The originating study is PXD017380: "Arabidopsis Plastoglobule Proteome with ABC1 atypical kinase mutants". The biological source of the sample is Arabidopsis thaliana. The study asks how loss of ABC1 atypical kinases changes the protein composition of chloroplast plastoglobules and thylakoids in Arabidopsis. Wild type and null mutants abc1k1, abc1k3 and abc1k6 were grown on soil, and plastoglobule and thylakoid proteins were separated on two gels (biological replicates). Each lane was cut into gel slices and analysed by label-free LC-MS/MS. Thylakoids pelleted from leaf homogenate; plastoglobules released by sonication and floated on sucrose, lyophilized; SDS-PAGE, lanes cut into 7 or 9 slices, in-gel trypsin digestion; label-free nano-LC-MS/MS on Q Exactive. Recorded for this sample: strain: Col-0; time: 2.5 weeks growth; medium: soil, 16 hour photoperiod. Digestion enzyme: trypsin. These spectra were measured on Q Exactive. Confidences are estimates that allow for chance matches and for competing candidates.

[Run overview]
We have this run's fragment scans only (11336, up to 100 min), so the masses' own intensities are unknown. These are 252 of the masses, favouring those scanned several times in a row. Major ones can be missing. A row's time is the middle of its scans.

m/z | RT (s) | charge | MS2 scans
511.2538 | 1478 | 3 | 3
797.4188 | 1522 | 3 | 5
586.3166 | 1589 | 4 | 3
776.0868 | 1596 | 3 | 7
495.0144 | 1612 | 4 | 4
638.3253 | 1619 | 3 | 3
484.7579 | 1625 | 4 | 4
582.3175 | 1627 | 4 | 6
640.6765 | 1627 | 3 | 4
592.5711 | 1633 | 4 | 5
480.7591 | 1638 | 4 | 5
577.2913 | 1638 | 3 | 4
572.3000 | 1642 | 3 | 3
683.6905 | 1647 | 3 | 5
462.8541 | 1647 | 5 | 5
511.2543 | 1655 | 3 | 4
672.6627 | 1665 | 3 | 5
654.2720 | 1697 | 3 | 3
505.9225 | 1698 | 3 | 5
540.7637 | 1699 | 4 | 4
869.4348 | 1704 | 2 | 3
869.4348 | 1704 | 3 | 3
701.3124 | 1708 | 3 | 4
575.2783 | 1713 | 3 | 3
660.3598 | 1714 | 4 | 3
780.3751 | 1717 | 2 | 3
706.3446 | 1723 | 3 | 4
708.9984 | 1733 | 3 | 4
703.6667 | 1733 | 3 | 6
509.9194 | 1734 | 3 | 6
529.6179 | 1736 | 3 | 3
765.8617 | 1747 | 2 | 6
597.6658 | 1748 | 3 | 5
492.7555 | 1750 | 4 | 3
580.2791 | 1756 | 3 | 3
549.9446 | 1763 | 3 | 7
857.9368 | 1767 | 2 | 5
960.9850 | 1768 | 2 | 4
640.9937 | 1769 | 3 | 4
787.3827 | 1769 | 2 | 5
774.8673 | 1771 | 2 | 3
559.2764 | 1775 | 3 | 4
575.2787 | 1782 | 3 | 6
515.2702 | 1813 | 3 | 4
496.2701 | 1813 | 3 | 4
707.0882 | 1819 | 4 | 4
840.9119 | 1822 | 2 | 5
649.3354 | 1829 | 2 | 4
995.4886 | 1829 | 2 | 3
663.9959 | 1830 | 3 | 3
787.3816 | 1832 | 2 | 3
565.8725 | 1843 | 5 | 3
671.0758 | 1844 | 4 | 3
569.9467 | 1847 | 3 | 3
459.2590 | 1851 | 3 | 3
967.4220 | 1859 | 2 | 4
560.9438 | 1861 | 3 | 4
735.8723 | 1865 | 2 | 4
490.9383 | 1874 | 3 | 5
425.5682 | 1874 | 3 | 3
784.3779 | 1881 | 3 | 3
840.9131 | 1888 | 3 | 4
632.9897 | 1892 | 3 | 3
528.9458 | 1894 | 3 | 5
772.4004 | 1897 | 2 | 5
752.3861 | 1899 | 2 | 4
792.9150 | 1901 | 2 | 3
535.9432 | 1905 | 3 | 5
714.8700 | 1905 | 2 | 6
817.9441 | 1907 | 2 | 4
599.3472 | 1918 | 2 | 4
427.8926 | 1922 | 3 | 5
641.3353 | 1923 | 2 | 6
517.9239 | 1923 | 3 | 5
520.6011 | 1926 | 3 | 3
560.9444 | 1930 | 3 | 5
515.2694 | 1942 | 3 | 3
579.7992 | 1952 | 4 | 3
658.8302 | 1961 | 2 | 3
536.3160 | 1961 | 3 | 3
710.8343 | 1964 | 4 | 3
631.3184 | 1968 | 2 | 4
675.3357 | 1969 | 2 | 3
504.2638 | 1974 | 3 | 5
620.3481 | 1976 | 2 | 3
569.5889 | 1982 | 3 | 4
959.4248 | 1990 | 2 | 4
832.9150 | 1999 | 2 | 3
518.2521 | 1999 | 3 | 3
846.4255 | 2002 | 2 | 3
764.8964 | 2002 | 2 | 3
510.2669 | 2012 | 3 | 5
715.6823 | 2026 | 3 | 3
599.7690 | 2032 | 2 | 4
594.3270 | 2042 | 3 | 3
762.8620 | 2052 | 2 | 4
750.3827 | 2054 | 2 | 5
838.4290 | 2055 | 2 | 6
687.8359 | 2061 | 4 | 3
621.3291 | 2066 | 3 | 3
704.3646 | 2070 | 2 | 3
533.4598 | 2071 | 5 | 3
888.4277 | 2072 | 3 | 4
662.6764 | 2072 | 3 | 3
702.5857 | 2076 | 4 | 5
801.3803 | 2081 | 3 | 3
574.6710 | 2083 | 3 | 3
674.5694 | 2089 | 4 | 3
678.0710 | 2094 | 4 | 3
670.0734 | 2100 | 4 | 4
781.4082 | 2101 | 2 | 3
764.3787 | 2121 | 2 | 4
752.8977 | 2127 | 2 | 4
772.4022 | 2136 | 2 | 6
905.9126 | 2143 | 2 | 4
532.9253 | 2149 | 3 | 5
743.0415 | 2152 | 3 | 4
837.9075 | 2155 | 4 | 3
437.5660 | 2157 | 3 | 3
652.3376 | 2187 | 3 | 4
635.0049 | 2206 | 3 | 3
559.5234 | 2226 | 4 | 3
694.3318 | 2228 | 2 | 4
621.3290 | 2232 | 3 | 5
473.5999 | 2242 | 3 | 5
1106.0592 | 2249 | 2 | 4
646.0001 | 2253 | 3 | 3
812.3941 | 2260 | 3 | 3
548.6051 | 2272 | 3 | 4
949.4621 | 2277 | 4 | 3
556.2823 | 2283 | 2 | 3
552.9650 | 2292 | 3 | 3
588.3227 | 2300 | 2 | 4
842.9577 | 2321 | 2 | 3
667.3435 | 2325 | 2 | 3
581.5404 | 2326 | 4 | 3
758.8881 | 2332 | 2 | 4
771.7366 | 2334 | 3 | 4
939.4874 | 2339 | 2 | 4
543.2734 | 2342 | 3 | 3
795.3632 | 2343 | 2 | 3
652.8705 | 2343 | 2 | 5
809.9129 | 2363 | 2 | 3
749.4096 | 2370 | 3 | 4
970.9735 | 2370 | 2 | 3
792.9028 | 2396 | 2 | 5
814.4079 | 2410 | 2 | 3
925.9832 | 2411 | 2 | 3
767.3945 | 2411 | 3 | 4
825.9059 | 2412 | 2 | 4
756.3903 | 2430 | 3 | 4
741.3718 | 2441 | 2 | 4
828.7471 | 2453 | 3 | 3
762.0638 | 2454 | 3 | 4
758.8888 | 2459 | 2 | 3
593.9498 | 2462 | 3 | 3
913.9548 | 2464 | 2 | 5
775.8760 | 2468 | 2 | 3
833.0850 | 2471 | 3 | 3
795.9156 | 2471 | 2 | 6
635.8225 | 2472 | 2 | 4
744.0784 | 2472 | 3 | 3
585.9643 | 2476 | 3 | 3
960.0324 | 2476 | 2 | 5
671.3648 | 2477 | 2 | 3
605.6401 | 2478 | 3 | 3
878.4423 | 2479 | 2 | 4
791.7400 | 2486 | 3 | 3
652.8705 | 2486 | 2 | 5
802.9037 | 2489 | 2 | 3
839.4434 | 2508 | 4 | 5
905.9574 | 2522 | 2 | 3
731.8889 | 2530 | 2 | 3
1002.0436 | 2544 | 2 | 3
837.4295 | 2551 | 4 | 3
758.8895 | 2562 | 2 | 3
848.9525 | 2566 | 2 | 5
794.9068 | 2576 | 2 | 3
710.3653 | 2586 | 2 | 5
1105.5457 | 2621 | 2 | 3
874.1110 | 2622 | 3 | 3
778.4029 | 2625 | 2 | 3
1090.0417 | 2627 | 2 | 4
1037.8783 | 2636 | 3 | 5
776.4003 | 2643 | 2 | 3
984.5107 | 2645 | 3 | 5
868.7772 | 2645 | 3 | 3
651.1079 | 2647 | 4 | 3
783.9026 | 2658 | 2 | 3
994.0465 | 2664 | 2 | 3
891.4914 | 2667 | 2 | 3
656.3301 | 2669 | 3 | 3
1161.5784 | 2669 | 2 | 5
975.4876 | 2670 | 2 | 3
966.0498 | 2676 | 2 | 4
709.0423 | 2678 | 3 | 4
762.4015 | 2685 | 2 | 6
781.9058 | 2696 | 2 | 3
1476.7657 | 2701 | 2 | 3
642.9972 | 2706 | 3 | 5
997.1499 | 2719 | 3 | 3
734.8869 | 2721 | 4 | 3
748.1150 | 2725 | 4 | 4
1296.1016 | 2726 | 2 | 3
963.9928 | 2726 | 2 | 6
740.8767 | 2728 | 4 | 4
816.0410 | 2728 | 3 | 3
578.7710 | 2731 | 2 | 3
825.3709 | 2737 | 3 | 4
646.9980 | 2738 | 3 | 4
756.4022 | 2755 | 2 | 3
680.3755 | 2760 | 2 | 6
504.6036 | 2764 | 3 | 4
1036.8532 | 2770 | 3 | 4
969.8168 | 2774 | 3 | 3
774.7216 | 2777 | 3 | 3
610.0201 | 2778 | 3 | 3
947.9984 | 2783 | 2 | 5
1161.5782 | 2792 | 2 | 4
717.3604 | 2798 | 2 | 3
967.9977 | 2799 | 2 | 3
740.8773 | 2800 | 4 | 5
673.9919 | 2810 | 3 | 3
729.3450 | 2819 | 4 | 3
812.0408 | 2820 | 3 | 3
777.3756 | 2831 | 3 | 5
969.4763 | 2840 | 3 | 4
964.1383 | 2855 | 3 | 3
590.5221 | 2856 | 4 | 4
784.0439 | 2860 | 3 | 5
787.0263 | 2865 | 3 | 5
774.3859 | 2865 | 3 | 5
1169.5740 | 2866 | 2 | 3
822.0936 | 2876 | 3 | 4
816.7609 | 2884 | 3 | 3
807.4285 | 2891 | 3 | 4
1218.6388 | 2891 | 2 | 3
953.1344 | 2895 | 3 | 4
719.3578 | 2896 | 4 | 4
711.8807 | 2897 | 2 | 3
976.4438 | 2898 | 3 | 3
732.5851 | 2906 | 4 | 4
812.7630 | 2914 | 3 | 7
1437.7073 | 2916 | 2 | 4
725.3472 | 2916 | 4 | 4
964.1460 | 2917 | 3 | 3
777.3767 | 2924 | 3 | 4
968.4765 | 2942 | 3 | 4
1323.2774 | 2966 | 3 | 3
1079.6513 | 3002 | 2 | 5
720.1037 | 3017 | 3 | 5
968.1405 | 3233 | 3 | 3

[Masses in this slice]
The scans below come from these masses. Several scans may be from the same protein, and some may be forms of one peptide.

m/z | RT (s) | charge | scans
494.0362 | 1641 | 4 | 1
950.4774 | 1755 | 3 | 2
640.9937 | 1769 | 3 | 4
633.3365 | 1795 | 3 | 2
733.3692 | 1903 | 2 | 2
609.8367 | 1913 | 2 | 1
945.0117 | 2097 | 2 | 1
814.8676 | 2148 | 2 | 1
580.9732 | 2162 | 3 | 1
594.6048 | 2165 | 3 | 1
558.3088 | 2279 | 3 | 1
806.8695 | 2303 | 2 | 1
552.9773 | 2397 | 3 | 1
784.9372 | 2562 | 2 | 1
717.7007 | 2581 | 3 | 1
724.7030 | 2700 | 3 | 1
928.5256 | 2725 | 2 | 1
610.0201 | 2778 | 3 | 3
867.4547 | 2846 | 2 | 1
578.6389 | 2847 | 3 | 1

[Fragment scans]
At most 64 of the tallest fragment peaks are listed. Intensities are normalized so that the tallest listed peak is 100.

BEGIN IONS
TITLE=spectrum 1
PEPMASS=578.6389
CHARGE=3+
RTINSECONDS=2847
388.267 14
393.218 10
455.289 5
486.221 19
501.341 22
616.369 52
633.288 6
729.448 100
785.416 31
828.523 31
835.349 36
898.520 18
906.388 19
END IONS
Peak identities:
- 501.341: y4
- 616.369: y5 +D
- 729.448: y6 +I
- 828.523: y7 +V
- 486.221: b5
- 633.288: b6 +F
- 835.349: b8 +SD
- 906.388: b9 +A
- 455.289: internal IDLL
Peptide: IEGADFSDAVIDLLQK
Posterior probability: 90%
From: Thylakoid lumenal protein TL20.3, chloroplastic (TL20.3, Q8H1Q1)

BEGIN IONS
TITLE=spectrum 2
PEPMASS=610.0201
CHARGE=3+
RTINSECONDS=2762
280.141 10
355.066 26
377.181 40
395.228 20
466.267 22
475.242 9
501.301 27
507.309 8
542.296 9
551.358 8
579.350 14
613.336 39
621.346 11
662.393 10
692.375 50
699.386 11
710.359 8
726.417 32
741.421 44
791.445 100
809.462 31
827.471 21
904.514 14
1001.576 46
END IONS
Peak identities:
- 621.346: y5
- 692.375: y6 +A
- 791.445: y7 +V
- 904.514: y8 +I
- 1001.576: y9 +P
- 501.301: y9++
- 542.296: b5
- 613.336: b6 +A
- 726.417: b7 +L
- 827.471: b8 +T
- 809.462: b8-H2O
- 395.228: internal PPTV
- 466.267: internal PPTVA
- 579.350: internal PPTVAL
Peptide: FPPTVALTPIVANW(+3.99)IGK
Posterior probability: 85%
From: hypothetical protein (AT9943_LOCUS7823, A0A7G2EE86)

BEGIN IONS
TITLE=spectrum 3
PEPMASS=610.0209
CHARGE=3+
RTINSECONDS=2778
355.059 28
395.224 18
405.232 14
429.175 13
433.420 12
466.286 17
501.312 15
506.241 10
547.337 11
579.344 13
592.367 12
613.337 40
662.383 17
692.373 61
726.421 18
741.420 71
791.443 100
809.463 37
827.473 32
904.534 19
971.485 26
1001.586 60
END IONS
Peak identities:
- 692.373: y6
- 791.443: y7 +V
- 904.534: y8 +I
- 1001.586: y9 +P
- 613.337: b6
- 726.421: b7 +L
- 827.473: b8 +T
- 809.463: b8-H2O
Peptide: FPPTVALTPIVANW(+3.99)IGK
Posterior probability: 35%
From: hypothetical protein (AT9943_LOCUS7823, A0A7G2EE86), if the peptide is right

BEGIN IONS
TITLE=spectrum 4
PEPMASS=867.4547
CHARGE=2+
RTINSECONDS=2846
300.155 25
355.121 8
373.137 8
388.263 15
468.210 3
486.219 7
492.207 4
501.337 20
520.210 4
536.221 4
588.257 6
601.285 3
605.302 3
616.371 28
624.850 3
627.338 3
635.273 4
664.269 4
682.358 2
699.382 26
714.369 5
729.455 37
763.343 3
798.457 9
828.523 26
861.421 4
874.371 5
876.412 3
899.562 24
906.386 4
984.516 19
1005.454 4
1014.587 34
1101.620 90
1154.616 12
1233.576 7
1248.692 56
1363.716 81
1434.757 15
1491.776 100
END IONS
Same neutral mass as scan 1, at another charge and at about the same time. Recurring here: that scan's b5, b9, y4, y5, y6 and y7.
Peak identities:
- 388.263: y3 +LQK
- 501.337: y4 +L
- 616.371: y5 +D
- 729.455: y6 +I
- 828.523: y7 +V
- 899.562: y8 +A
- 1014.587: y9 +D
- 1101.620: y10 +S
- 1248.692: y11 +F
- 624.850: y11++
- 1363.716: y12 +D
- 682.358: y12++
- 1434.757: y13 +A
- 1491.776: y14 +G
- 300.155: b3 +IEG
- 486.219: b5 +AD
- 906.386: b9
- 1005.454: b10 +V
- 1233.576: b12 +ID
- 468.210: b5-H2O
- 373.137: internal EGAD
Peptide: IEGADFSDAVIDLLQK
Posterior probability: 99%
From: Thylakoid lumenal protein TL20.3, chloroplastic (TL20.3, Q8H1Q1)

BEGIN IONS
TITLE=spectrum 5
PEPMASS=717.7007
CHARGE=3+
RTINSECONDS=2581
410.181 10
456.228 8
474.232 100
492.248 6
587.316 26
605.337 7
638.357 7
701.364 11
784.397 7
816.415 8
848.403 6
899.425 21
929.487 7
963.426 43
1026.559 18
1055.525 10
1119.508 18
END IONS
Peak identities:
- 474.232: y4
- 587.316: y5 +L
- 701.364: y6 +N
- 848.403: y7 +M(+15.99)
- 963.426: y8 +D
- 1119.508: y10 +GV
- 492.248: b5
- 605.337: b6 +I
- 456.228: y4-H2O
- 784.397: y7-CH4SO
- 899.425: y8-CH4SO
- 1055.525: y10-CH4SO
Peptide: SFGSLIVLTNGVDM(+15.99)NLPSDR
Posterior probability: 90%
From: Plasma membrane fusion protein (At5g42765, F4K329)

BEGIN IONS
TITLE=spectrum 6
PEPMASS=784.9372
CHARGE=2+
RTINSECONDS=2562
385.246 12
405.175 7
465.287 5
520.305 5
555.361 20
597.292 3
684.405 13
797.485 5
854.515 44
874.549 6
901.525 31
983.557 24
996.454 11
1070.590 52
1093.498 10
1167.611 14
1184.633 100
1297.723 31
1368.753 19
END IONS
Peak identities:
- 555.361: y5
- 684.405: y6 +E
- 797.485: y7 +L
- 854.515: y8 +G
- 983.557: y9 +E
- 1070.590: y10 +S
- 1368.753: y13 +ALN
- 385.246: b4
- 1184.633: b12
Peptide: SLALNSEGLEGLIPR
Posterior probability: 99%
From: Tubulin alpha-6 chain (AN1_LOCUS4120, A0A654EH35)

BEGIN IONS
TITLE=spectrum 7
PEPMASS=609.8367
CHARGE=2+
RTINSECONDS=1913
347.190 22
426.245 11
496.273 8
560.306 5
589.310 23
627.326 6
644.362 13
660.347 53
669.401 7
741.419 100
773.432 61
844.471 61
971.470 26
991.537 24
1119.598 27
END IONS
Peak identities:
- 426.245: y4
- 589.310: y5 +Y
- 660.347: y6 +A
- 773.432: y7 +L
- 844.471: y8 +A
- 991.537: y9 +F
- 496.273: y9++
- 1119.598: y11 +GA
- 560.306: y11++
Peptide: VGAFALAYAAHK
Posterior probability: 99%
From: hypothetical protein (AT9943_LOCUS7823, A0A7G2EE86)

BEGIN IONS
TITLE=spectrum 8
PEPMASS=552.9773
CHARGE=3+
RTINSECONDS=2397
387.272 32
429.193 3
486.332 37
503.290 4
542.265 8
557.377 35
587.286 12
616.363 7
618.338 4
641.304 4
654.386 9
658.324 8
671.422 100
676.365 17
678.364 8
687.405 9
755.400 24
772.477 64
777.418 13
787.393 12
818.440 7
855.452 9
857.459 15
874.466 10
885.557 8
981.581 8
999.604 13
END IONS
Peak identities:
- 387.272: y3 +LVR
- 486.332: y4 +V
- 557.377: y5 +A
- 671.422: y6 +N
- 772.477: y7 +T
- 885.557: y8 +L
- 999.604: y9 +N
- 587.286: b5
- 658.324: b6 +A
- 654.386: y6-NH3
- 981.581: y9-H2O
- 641.304: b6-NH3
Peptide: MVLNEANLTNAVLVR
Posterior probability: 99%
From: Thylakoid lumenal protein TL20.3, chloroplastic (TL20.3, Q8H1Q1)

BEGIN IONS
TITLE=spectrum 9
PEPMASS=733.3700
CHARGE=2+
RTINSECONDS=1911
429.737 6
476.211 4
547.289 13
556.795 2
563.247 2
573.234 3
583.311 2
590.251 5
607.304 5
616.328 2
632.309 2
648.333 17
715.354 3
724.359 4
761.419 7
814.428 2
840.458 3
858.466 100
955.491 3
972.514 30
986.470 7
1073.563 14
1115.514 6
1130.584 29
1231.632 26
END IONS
Peak identities:
- 547.289: y5
- 648.333: y6 +T
- 761.419: y7 +L
- 858.466: y8 +P
- 429.737: y8++
- 972.514: y9 +N
- 1073.563: y10 +T
- 1130.584: y11 +G
- 1231.632: y12 +T
- 840.458: y8-H2O
- 955.491: y9-NH3
- 556.795: y11-H2O++
- 476.211: b5-H2O
- 724.359: p-H2O++
- 583.311: internal PLTGVD
Peptide: YATGTNPLTGVDTR
Posterior probability: 99%
From: Thylakoid lumenal protein TL20.3, chloroplastic (TL20.3, Q8H1Q1)

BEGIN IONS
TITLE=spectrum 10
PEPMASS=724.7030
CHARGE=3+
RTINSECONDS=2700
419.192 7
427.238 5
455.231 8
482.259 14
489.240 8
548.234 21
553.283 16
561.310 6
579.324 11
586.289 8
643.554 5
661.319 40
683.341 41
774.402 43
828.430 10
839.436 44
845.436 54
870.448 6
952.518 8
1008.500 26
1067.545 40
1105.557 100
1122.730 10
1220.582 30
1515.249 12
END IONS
Peak identities:
- 419.192: y3 +DER
- 548.234: y4 +E
- 661.319: y5 +L
- 774.402: y6 +L
- 845.436: y7 +A
- 1008.500: y8 +Y
- 1105.557: y9 +P
- 553.283: y9++
- 1220.582: y10 +D
- 482.259: b5
- 579.324: b6 +P
- 839.436: b8 +PY
- 952.518: b9 +I
- 1067.545: b10 +D
- 561.310: b6-H2O
- 455.231: internal PPPY
- 489.240: internal PYID
- 586.289: internal PPYID
- 683.341: internal PPPYID
Peptide: TPVSPPPYIDPYALLEDER
Posterior probability: 98%
From: Tubulin alpha-6 chain (AN1_LOCUS4120, A0A654EH35)

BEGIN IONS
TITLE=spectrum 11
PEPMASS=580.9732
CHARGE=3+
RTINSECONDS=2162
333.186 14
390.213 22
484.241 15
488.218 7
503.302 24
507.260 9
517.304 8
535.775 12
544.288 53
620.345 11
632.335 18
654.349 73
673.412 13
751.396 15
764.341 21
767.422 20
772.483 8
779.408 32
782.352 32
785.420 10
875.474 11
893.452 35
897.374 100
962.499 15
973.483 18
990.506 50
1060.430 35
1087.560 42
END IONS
Peak identities:
- 333.186: y2 +WK
- 390.213: y3 +G
- 503.302: y4 +I
- 632.335: y5 +E
- 779.408: y6 +F
- 893.452: y7 +N
- 990.506: y8 +P
- 1087.560: y9 +P
- 544.288: y9++
- 654.349: b6
- 751.396: b7 +P
- 962.499: b9 +PN
- 973.483: y8-NH3
- 535.775: y9-NH3++
- 484.241: internal EKPE
- 488.218: internal PNFE
Peptide: GIEKPEPPNFEIGWK
Posterior probability: 99%
From: Protein CHLORORESPIRATORY REDUCTION 41, chloroplastic (CRR41, Q9C685)

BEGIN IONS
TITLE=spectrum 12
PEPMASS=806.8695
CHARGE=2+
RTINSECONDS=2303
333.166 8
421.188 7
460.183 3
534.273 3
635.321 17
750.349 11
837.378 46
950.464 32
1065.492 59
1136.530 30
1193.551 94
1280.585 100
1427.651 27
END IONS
Peak identities:
- 421.188: y3 +MDR
- 534.273: y4 +L
- 635.321: y5 +T
- 750.349: y6 +D
- 837.378: y7 +S
- 950.464: y8 +L
- 1065.492: y9 +D
- 1136.530: y10 +A
- 1193.551: y11 +G
- 1280.585: y12 +S
- 1427.651: y13 +F
- 460.183: b5-NH3
Peptide: ANFSGADLSDTLMDR
Posterior probability: 99%
From: Thylakoid lumenal protein TL20.3, chloroplastic (TL20.3, Q8H1Q1)

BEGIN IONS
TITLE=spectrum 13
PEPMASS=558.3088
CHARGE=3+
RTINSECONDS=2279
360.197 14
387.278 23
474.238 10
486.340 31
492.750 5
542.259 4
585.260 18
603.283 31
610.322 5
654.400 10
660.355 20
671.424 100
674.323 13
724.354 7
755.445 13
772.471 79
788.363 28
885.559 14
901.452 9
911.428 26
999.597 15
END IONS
Compared with scan 8, this peptide measures about 15.99 Da heavier. Recurring here: scan 8's y3, y4, y6, y7, y8 and y9. Shifted by that mass: that scan's b5 to 603.283, b6 to 674.323.
Peak identities:
- 387.278: y3 +LVR
- 486.340: y4 +V
- 671.424: y6 +NA
- 772.471: y7 +T
- 885.559: y8 +L
- 999.597: y9 +N
- 360.197: b3 +M(+15.99)VL
- 474.238: b4 +N
- 603.283: b5 +E
- 674.323: b6 +A
- 788.363: b7 +N
- 901.452: b8 +L
- 654.400: y6-NH3
- 755.445: y7-NH3
- 610.322: b6-CH4SO
Peptide: M(+15.99)VLNEANLTNAVLVR
Posterior probability: 99%
From: Thylakoid lumenal protein TL20.3, chloroplastic (TL20.3, Q8H1Q1)

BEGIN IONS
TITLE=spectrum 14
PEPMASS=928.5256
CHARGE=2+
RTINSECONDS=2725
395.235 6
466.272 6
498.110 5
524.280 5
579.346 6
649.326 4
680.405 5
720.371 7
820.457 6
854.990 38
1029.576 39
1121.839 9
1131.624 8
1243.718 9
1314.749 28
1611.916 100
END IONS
Peak identities:
- 720.371: y6
- 1029.576: y9 +PIV
- 1243.718: y11 +LT
- 1314.749: y12 +A
- 1611.916: y15 +PTV
- 854.990: y16++ +P
Peptide: FPPTVALTPIVANW(+31.99)IGK
Posterior probability: 35%
From: hypothetical protein (AT9943_LOCUS7823, A0A7G2EE86), if the peptide is right

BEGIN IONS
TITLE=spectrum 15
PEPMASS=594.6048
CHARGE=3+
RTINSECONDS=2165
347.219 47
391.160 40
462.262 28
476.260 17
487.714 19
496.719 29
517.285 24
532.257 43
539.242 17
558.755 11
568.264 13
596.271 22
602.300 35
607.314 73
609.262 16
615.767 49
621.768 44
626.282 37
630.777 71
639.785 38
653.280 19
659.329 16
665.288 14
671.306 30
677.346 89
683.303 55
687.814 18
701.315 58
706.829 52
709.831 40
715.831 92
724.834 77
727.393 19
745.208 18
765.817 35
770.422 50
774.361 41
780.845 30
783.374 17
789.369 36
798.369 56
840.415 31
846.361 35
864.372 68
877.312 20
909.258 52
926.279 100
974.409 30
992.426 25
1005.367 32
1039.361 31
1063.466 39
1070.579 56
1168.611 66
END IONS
Peak identities: -
Peptide: no confident match

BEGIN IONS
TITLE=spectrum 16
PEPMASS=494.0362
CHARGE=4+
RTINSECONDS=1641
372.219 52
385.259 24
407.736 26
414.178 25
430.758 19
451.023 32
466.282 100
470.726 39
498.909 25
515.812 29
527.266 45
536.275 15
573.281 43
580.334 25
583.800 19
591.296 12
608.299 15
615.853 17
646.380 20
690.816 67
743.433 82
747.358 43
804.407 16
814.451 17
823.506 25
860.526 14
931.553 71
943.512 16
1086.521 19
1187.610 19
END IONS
Peak identities:
- 646.380: y5
- 743.433: y6 +P
- 372.219: y6++
- 407.736: y7++ +A
- 943.512: y8 +E
- 430.758: b8++
- 931.553: b9 +A
- 466.282: b9++
- 515.812: b10++ +V
- 580.334: b11++ +E
- 615.853: b12++ +A
Peptide: ATHLRPIAAVEAPEKIEK
Posterior probability: 90%
From: Large ribosomal subunit protein bL12cz (RPL12A, P36210)

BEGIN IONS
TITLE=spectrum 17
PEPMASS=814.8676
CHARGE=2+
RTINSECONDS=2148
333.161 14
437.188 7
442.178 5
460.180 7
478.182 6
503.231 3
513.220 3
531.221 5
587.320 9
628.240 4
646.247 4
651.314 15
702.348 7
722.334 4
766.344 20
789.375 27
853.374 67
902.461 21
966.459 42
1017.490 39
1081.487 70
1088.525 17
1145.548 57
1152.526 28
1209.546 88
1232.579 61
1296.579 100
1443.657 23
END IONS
Against scan 12, this peptide measures about 16.00 Da heavier. Moved by the same mass: scan 12's y3 to 437.188, y5 to 651.314, y6 to 766.344, y7 to 853.374, y8 to 966.459.
Peak identities:
- 437.188: y3 +M(+15.99)DR
- 651.314: y5 +TL
- 766.344: y6 +D
- 853.374: y7 +S
- 966.459: y8 +L
- 1081.487: y9 +D
- 1152.526: y10 +A
- 1209.546: y11 +G
- 1296.579: y12 +S
- 1443.657: y13 +F
- 722.334: y13++
- 333.161: b3 +ANF
- 587.320: y5-CH4SO
- 702.348: y6-CH4SO
- 789.375: y7-CH4SO
- 902.461: y8-CH4SO
- 1017.490: y9-CH4SO
- 1088.525: y10-CH4SO
- 1145.548: y11-CH4SO
- 1232.579: y12-CH4SO
- 460.180: b5-NH3
- 531.221: b6-NH3
- 646.247: b7-NH3
Peptide: ANFSGADLSDTLM(+15.99)DR
Posterior probability: 99%
From: Thylakoid lumenal protein TL20.3, chloroplastic (TL20.3, Q8H1Q1)

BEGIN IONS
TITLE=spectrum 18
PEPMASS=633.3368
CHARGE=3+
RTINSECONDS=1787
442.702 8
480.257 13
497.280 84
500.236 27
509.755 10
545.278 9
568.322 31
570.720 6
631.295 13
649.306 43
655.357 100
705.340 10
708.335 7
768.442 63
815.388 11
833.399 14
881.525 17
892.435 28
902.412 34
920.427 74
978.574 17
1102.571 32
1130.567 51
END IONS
Peak identities:
- 497.280: y4
- 568.322: y5 +A
- 655.357: y6 +S
- 768.442: y7 +L
- 881.525: y8 +L
- 978.574: y9 +P
- 649.306: b6
- 833.399: b8 +PS
- 920.427: b9 +S
- 1130.567: b11 +PL
- 480.257: y4-NH3
- 631.295: b6-H2O
- 815.388: b8-H2O
- 902.412: b9-H2O
- 500.236: b10-H2O++
- 892.435: a9
- 1102.571: a11
Peptide: RNAYGSPSSPLLSAPPQR
Posterior probability: 90%
From: Thylakoid lumenal protein TL20.3, chloroplastic (TL20.3, Q8H1Q1)

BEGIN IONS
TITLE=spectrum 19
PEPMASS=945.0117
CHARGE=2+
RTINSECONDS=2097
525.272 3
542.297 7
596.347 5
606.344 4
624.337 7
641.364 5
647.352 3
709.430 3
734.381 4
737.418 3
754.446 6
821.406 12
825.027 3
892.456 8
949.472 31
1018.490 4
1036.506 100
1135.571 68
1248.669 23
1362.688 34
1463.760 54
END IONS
Peak identities:
- 647.352: y6
- 734.381: y7 +S
- 821.406: y8 +S
- 892.456: y9 +A
- 949.472: y10 +G
- 1036.506: y11 +S
- 1135.571: y12 +V
- 1248.669: y13 +L
- 1362.688: y14 +N
- 1463.760: y15 +T
- 641.364: b7
- 754.446: b8 +L
- 542.297: y5-H2O
- 1018.490: y11-H2O
- 624.337: b7-NH3
- 737.418: b8-NH3
Peptide: LVGGVTNLVSGASSSTVANR
Posterior probability: 99%
From: Expressed protein (At2g30930, O80858)

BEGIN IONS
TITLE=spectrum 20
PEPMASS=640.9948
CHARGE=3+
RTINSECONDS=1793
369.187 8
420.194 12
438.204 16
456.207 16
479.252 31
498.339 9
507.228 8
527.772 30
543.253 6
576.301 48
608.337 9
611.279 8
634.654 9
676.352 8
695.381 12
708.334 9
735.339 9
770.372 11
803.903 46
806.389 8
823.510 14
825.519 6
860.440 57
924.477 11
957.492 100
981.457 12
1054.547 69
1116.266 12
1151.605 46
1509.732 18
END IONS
Peak identities:
- 676.352: y6
- 860.440: y8 +PS
- 957.492: y9 +P
- 479.252: y9++
- 1054.547: y10 +P
- 527.772: y10++
- 1151.605: y11 +P
- 576.301: y11++
- 1509.732: y15
- 803.903: y16++ +P
- 770.372: b8
- 456.207: internal PPSSS
Peptide: NISPPSSSPPPPSAEEVTK
Posterior probability: 90%
From: hypothetical protein (AT9943_LOCUS7823, A0A7G2EE86)

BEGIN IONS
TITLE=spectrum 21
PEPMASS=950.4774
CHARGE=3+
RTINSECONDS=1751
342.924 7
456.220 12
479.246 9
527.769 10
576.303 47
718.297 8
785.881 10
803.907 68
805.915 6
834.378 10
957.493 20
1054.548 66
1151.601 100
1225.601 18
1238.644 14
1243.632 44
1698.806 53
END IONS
Relative to scan 20, the neutral mass is about 928.45 Da heavier. Recurring here: scan 20's y9, y9++, y10, y10++, y11, y11++ and y16++. Shifted by that mass: scan 20's b8 to 1698.806 (b16 here).
Peak identities:
- 957.493: y9
- 479.246: y9++
- 1054.548: y10 +P
- 527.769: y10++
- 1151.601: y11 +P
- 576.303: y11++
- 1238.644: y12 +S
- 803.907: y16++
- 1243.632: b11
- 1698.806: b16
- 456.220: b8-H2O++
- 1225.601: b11-H2O
Peptide: EKAEDIDKNISPPSSSPPPPSAEEVTK
Posterior probability: 60%
From: hypothetical protein (AT9943_LOCUS7823, A0A7G2EE86), if the peptide is right

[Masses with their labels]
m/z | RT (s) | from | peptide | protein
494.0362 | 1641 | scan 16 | ATHLRPIAAVEAPEKIEK | RPL12A
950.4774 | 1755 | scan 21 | EKAEDIDKNISPPSSSPPPPSAEEVTK (uncertain) | hypothetical protein (A0A7G2EE86), if the peptide is right
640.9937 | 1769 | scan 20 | NISPPSSSPPPPSAEEVTK | hypothetical protein (A0A7G2EE86)
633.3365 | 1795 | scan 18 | RNAYGSPSSPLLSAPPQR | TL20.3
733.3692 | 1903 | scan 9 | YATGTNPLTGVDTR | TL20.3
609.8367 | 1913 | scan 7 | VGAFALAYAAHK | hypothetical protein (A0A7G2EE86)
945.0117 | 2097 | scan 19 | LVGGVTNLVSGASSSTVANR | Expressed protein (O80858)
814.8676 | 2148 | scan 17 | ANFSGADLSDTLM(+15.99)DR | TL20.3
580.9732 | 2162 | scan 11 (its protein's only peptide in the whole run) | GIEKPEPPNFEIGWK | CRR41 (rests on one peptide)
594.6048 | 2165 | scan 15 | unknown | -
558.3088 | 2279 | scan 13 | M(+15.99)VLNEANLTNAVLVR | TL20.3
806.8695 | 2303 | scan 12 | ANFSGADLSDTLMDR | TL20.3
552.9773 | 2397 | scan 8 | MVLNEANLTNAVLVR | TL20.3
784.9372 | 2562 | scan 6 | SLALNSEGLEGLIPR | Tubulin alpha-6 chain (A0A654EH35)
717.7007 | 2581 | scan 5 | SFGSLIVLTNGVDM(+15.99)NLPSDR | Plasma membrane fusion protein (F4K329)
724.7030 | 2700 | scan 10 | TPVSPPPYIDPYALLEDER | Tubulin alpha-6 chain (A0A654EH35)
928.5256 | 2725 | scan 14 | FPPTVALTPIVANW(+31.99)IGK (only a guess) | hypothetical protein (A0A7G2EE86), if the peptide is right
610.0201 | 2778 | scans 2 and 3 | FPPTVALTPIVANW(+3.99)IGK | hypothetical protein (A0A7G2EE86)
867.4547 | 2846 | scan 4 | IEGADFSDAVIDLLQK | TL20.3
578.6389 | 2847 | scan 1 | IEGADFSDAVIDLLQK | TL20.3

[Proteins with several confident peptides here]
- Scans 1, 4, 8, 9, 12, 13, 17 and 18: 5 peptides of Thylakoid lumenal protein TL20.3, chloroplastic (TL20.3, Q8H1Q1). These scans cover residues 159-188, 201-216, 222-235 and 245-262 of its 280 residues.
- Scans 2, 7 and 20: 3 peptides of hypothetical protein (AT9943_LOCUS7823, A0A7G2EE86). These scans cover residues 51-69, 157-168 and 175-191 of its 891 residues. Scans 3, 14 and 21 may belong here too.
- Scans 6 and 10: 2 peptides of Tubulin alpha-6 chain (AN1_LOCUS4120, A0A654EH35). These scans cover residues 124-138 and 182-200 of its 209 residues.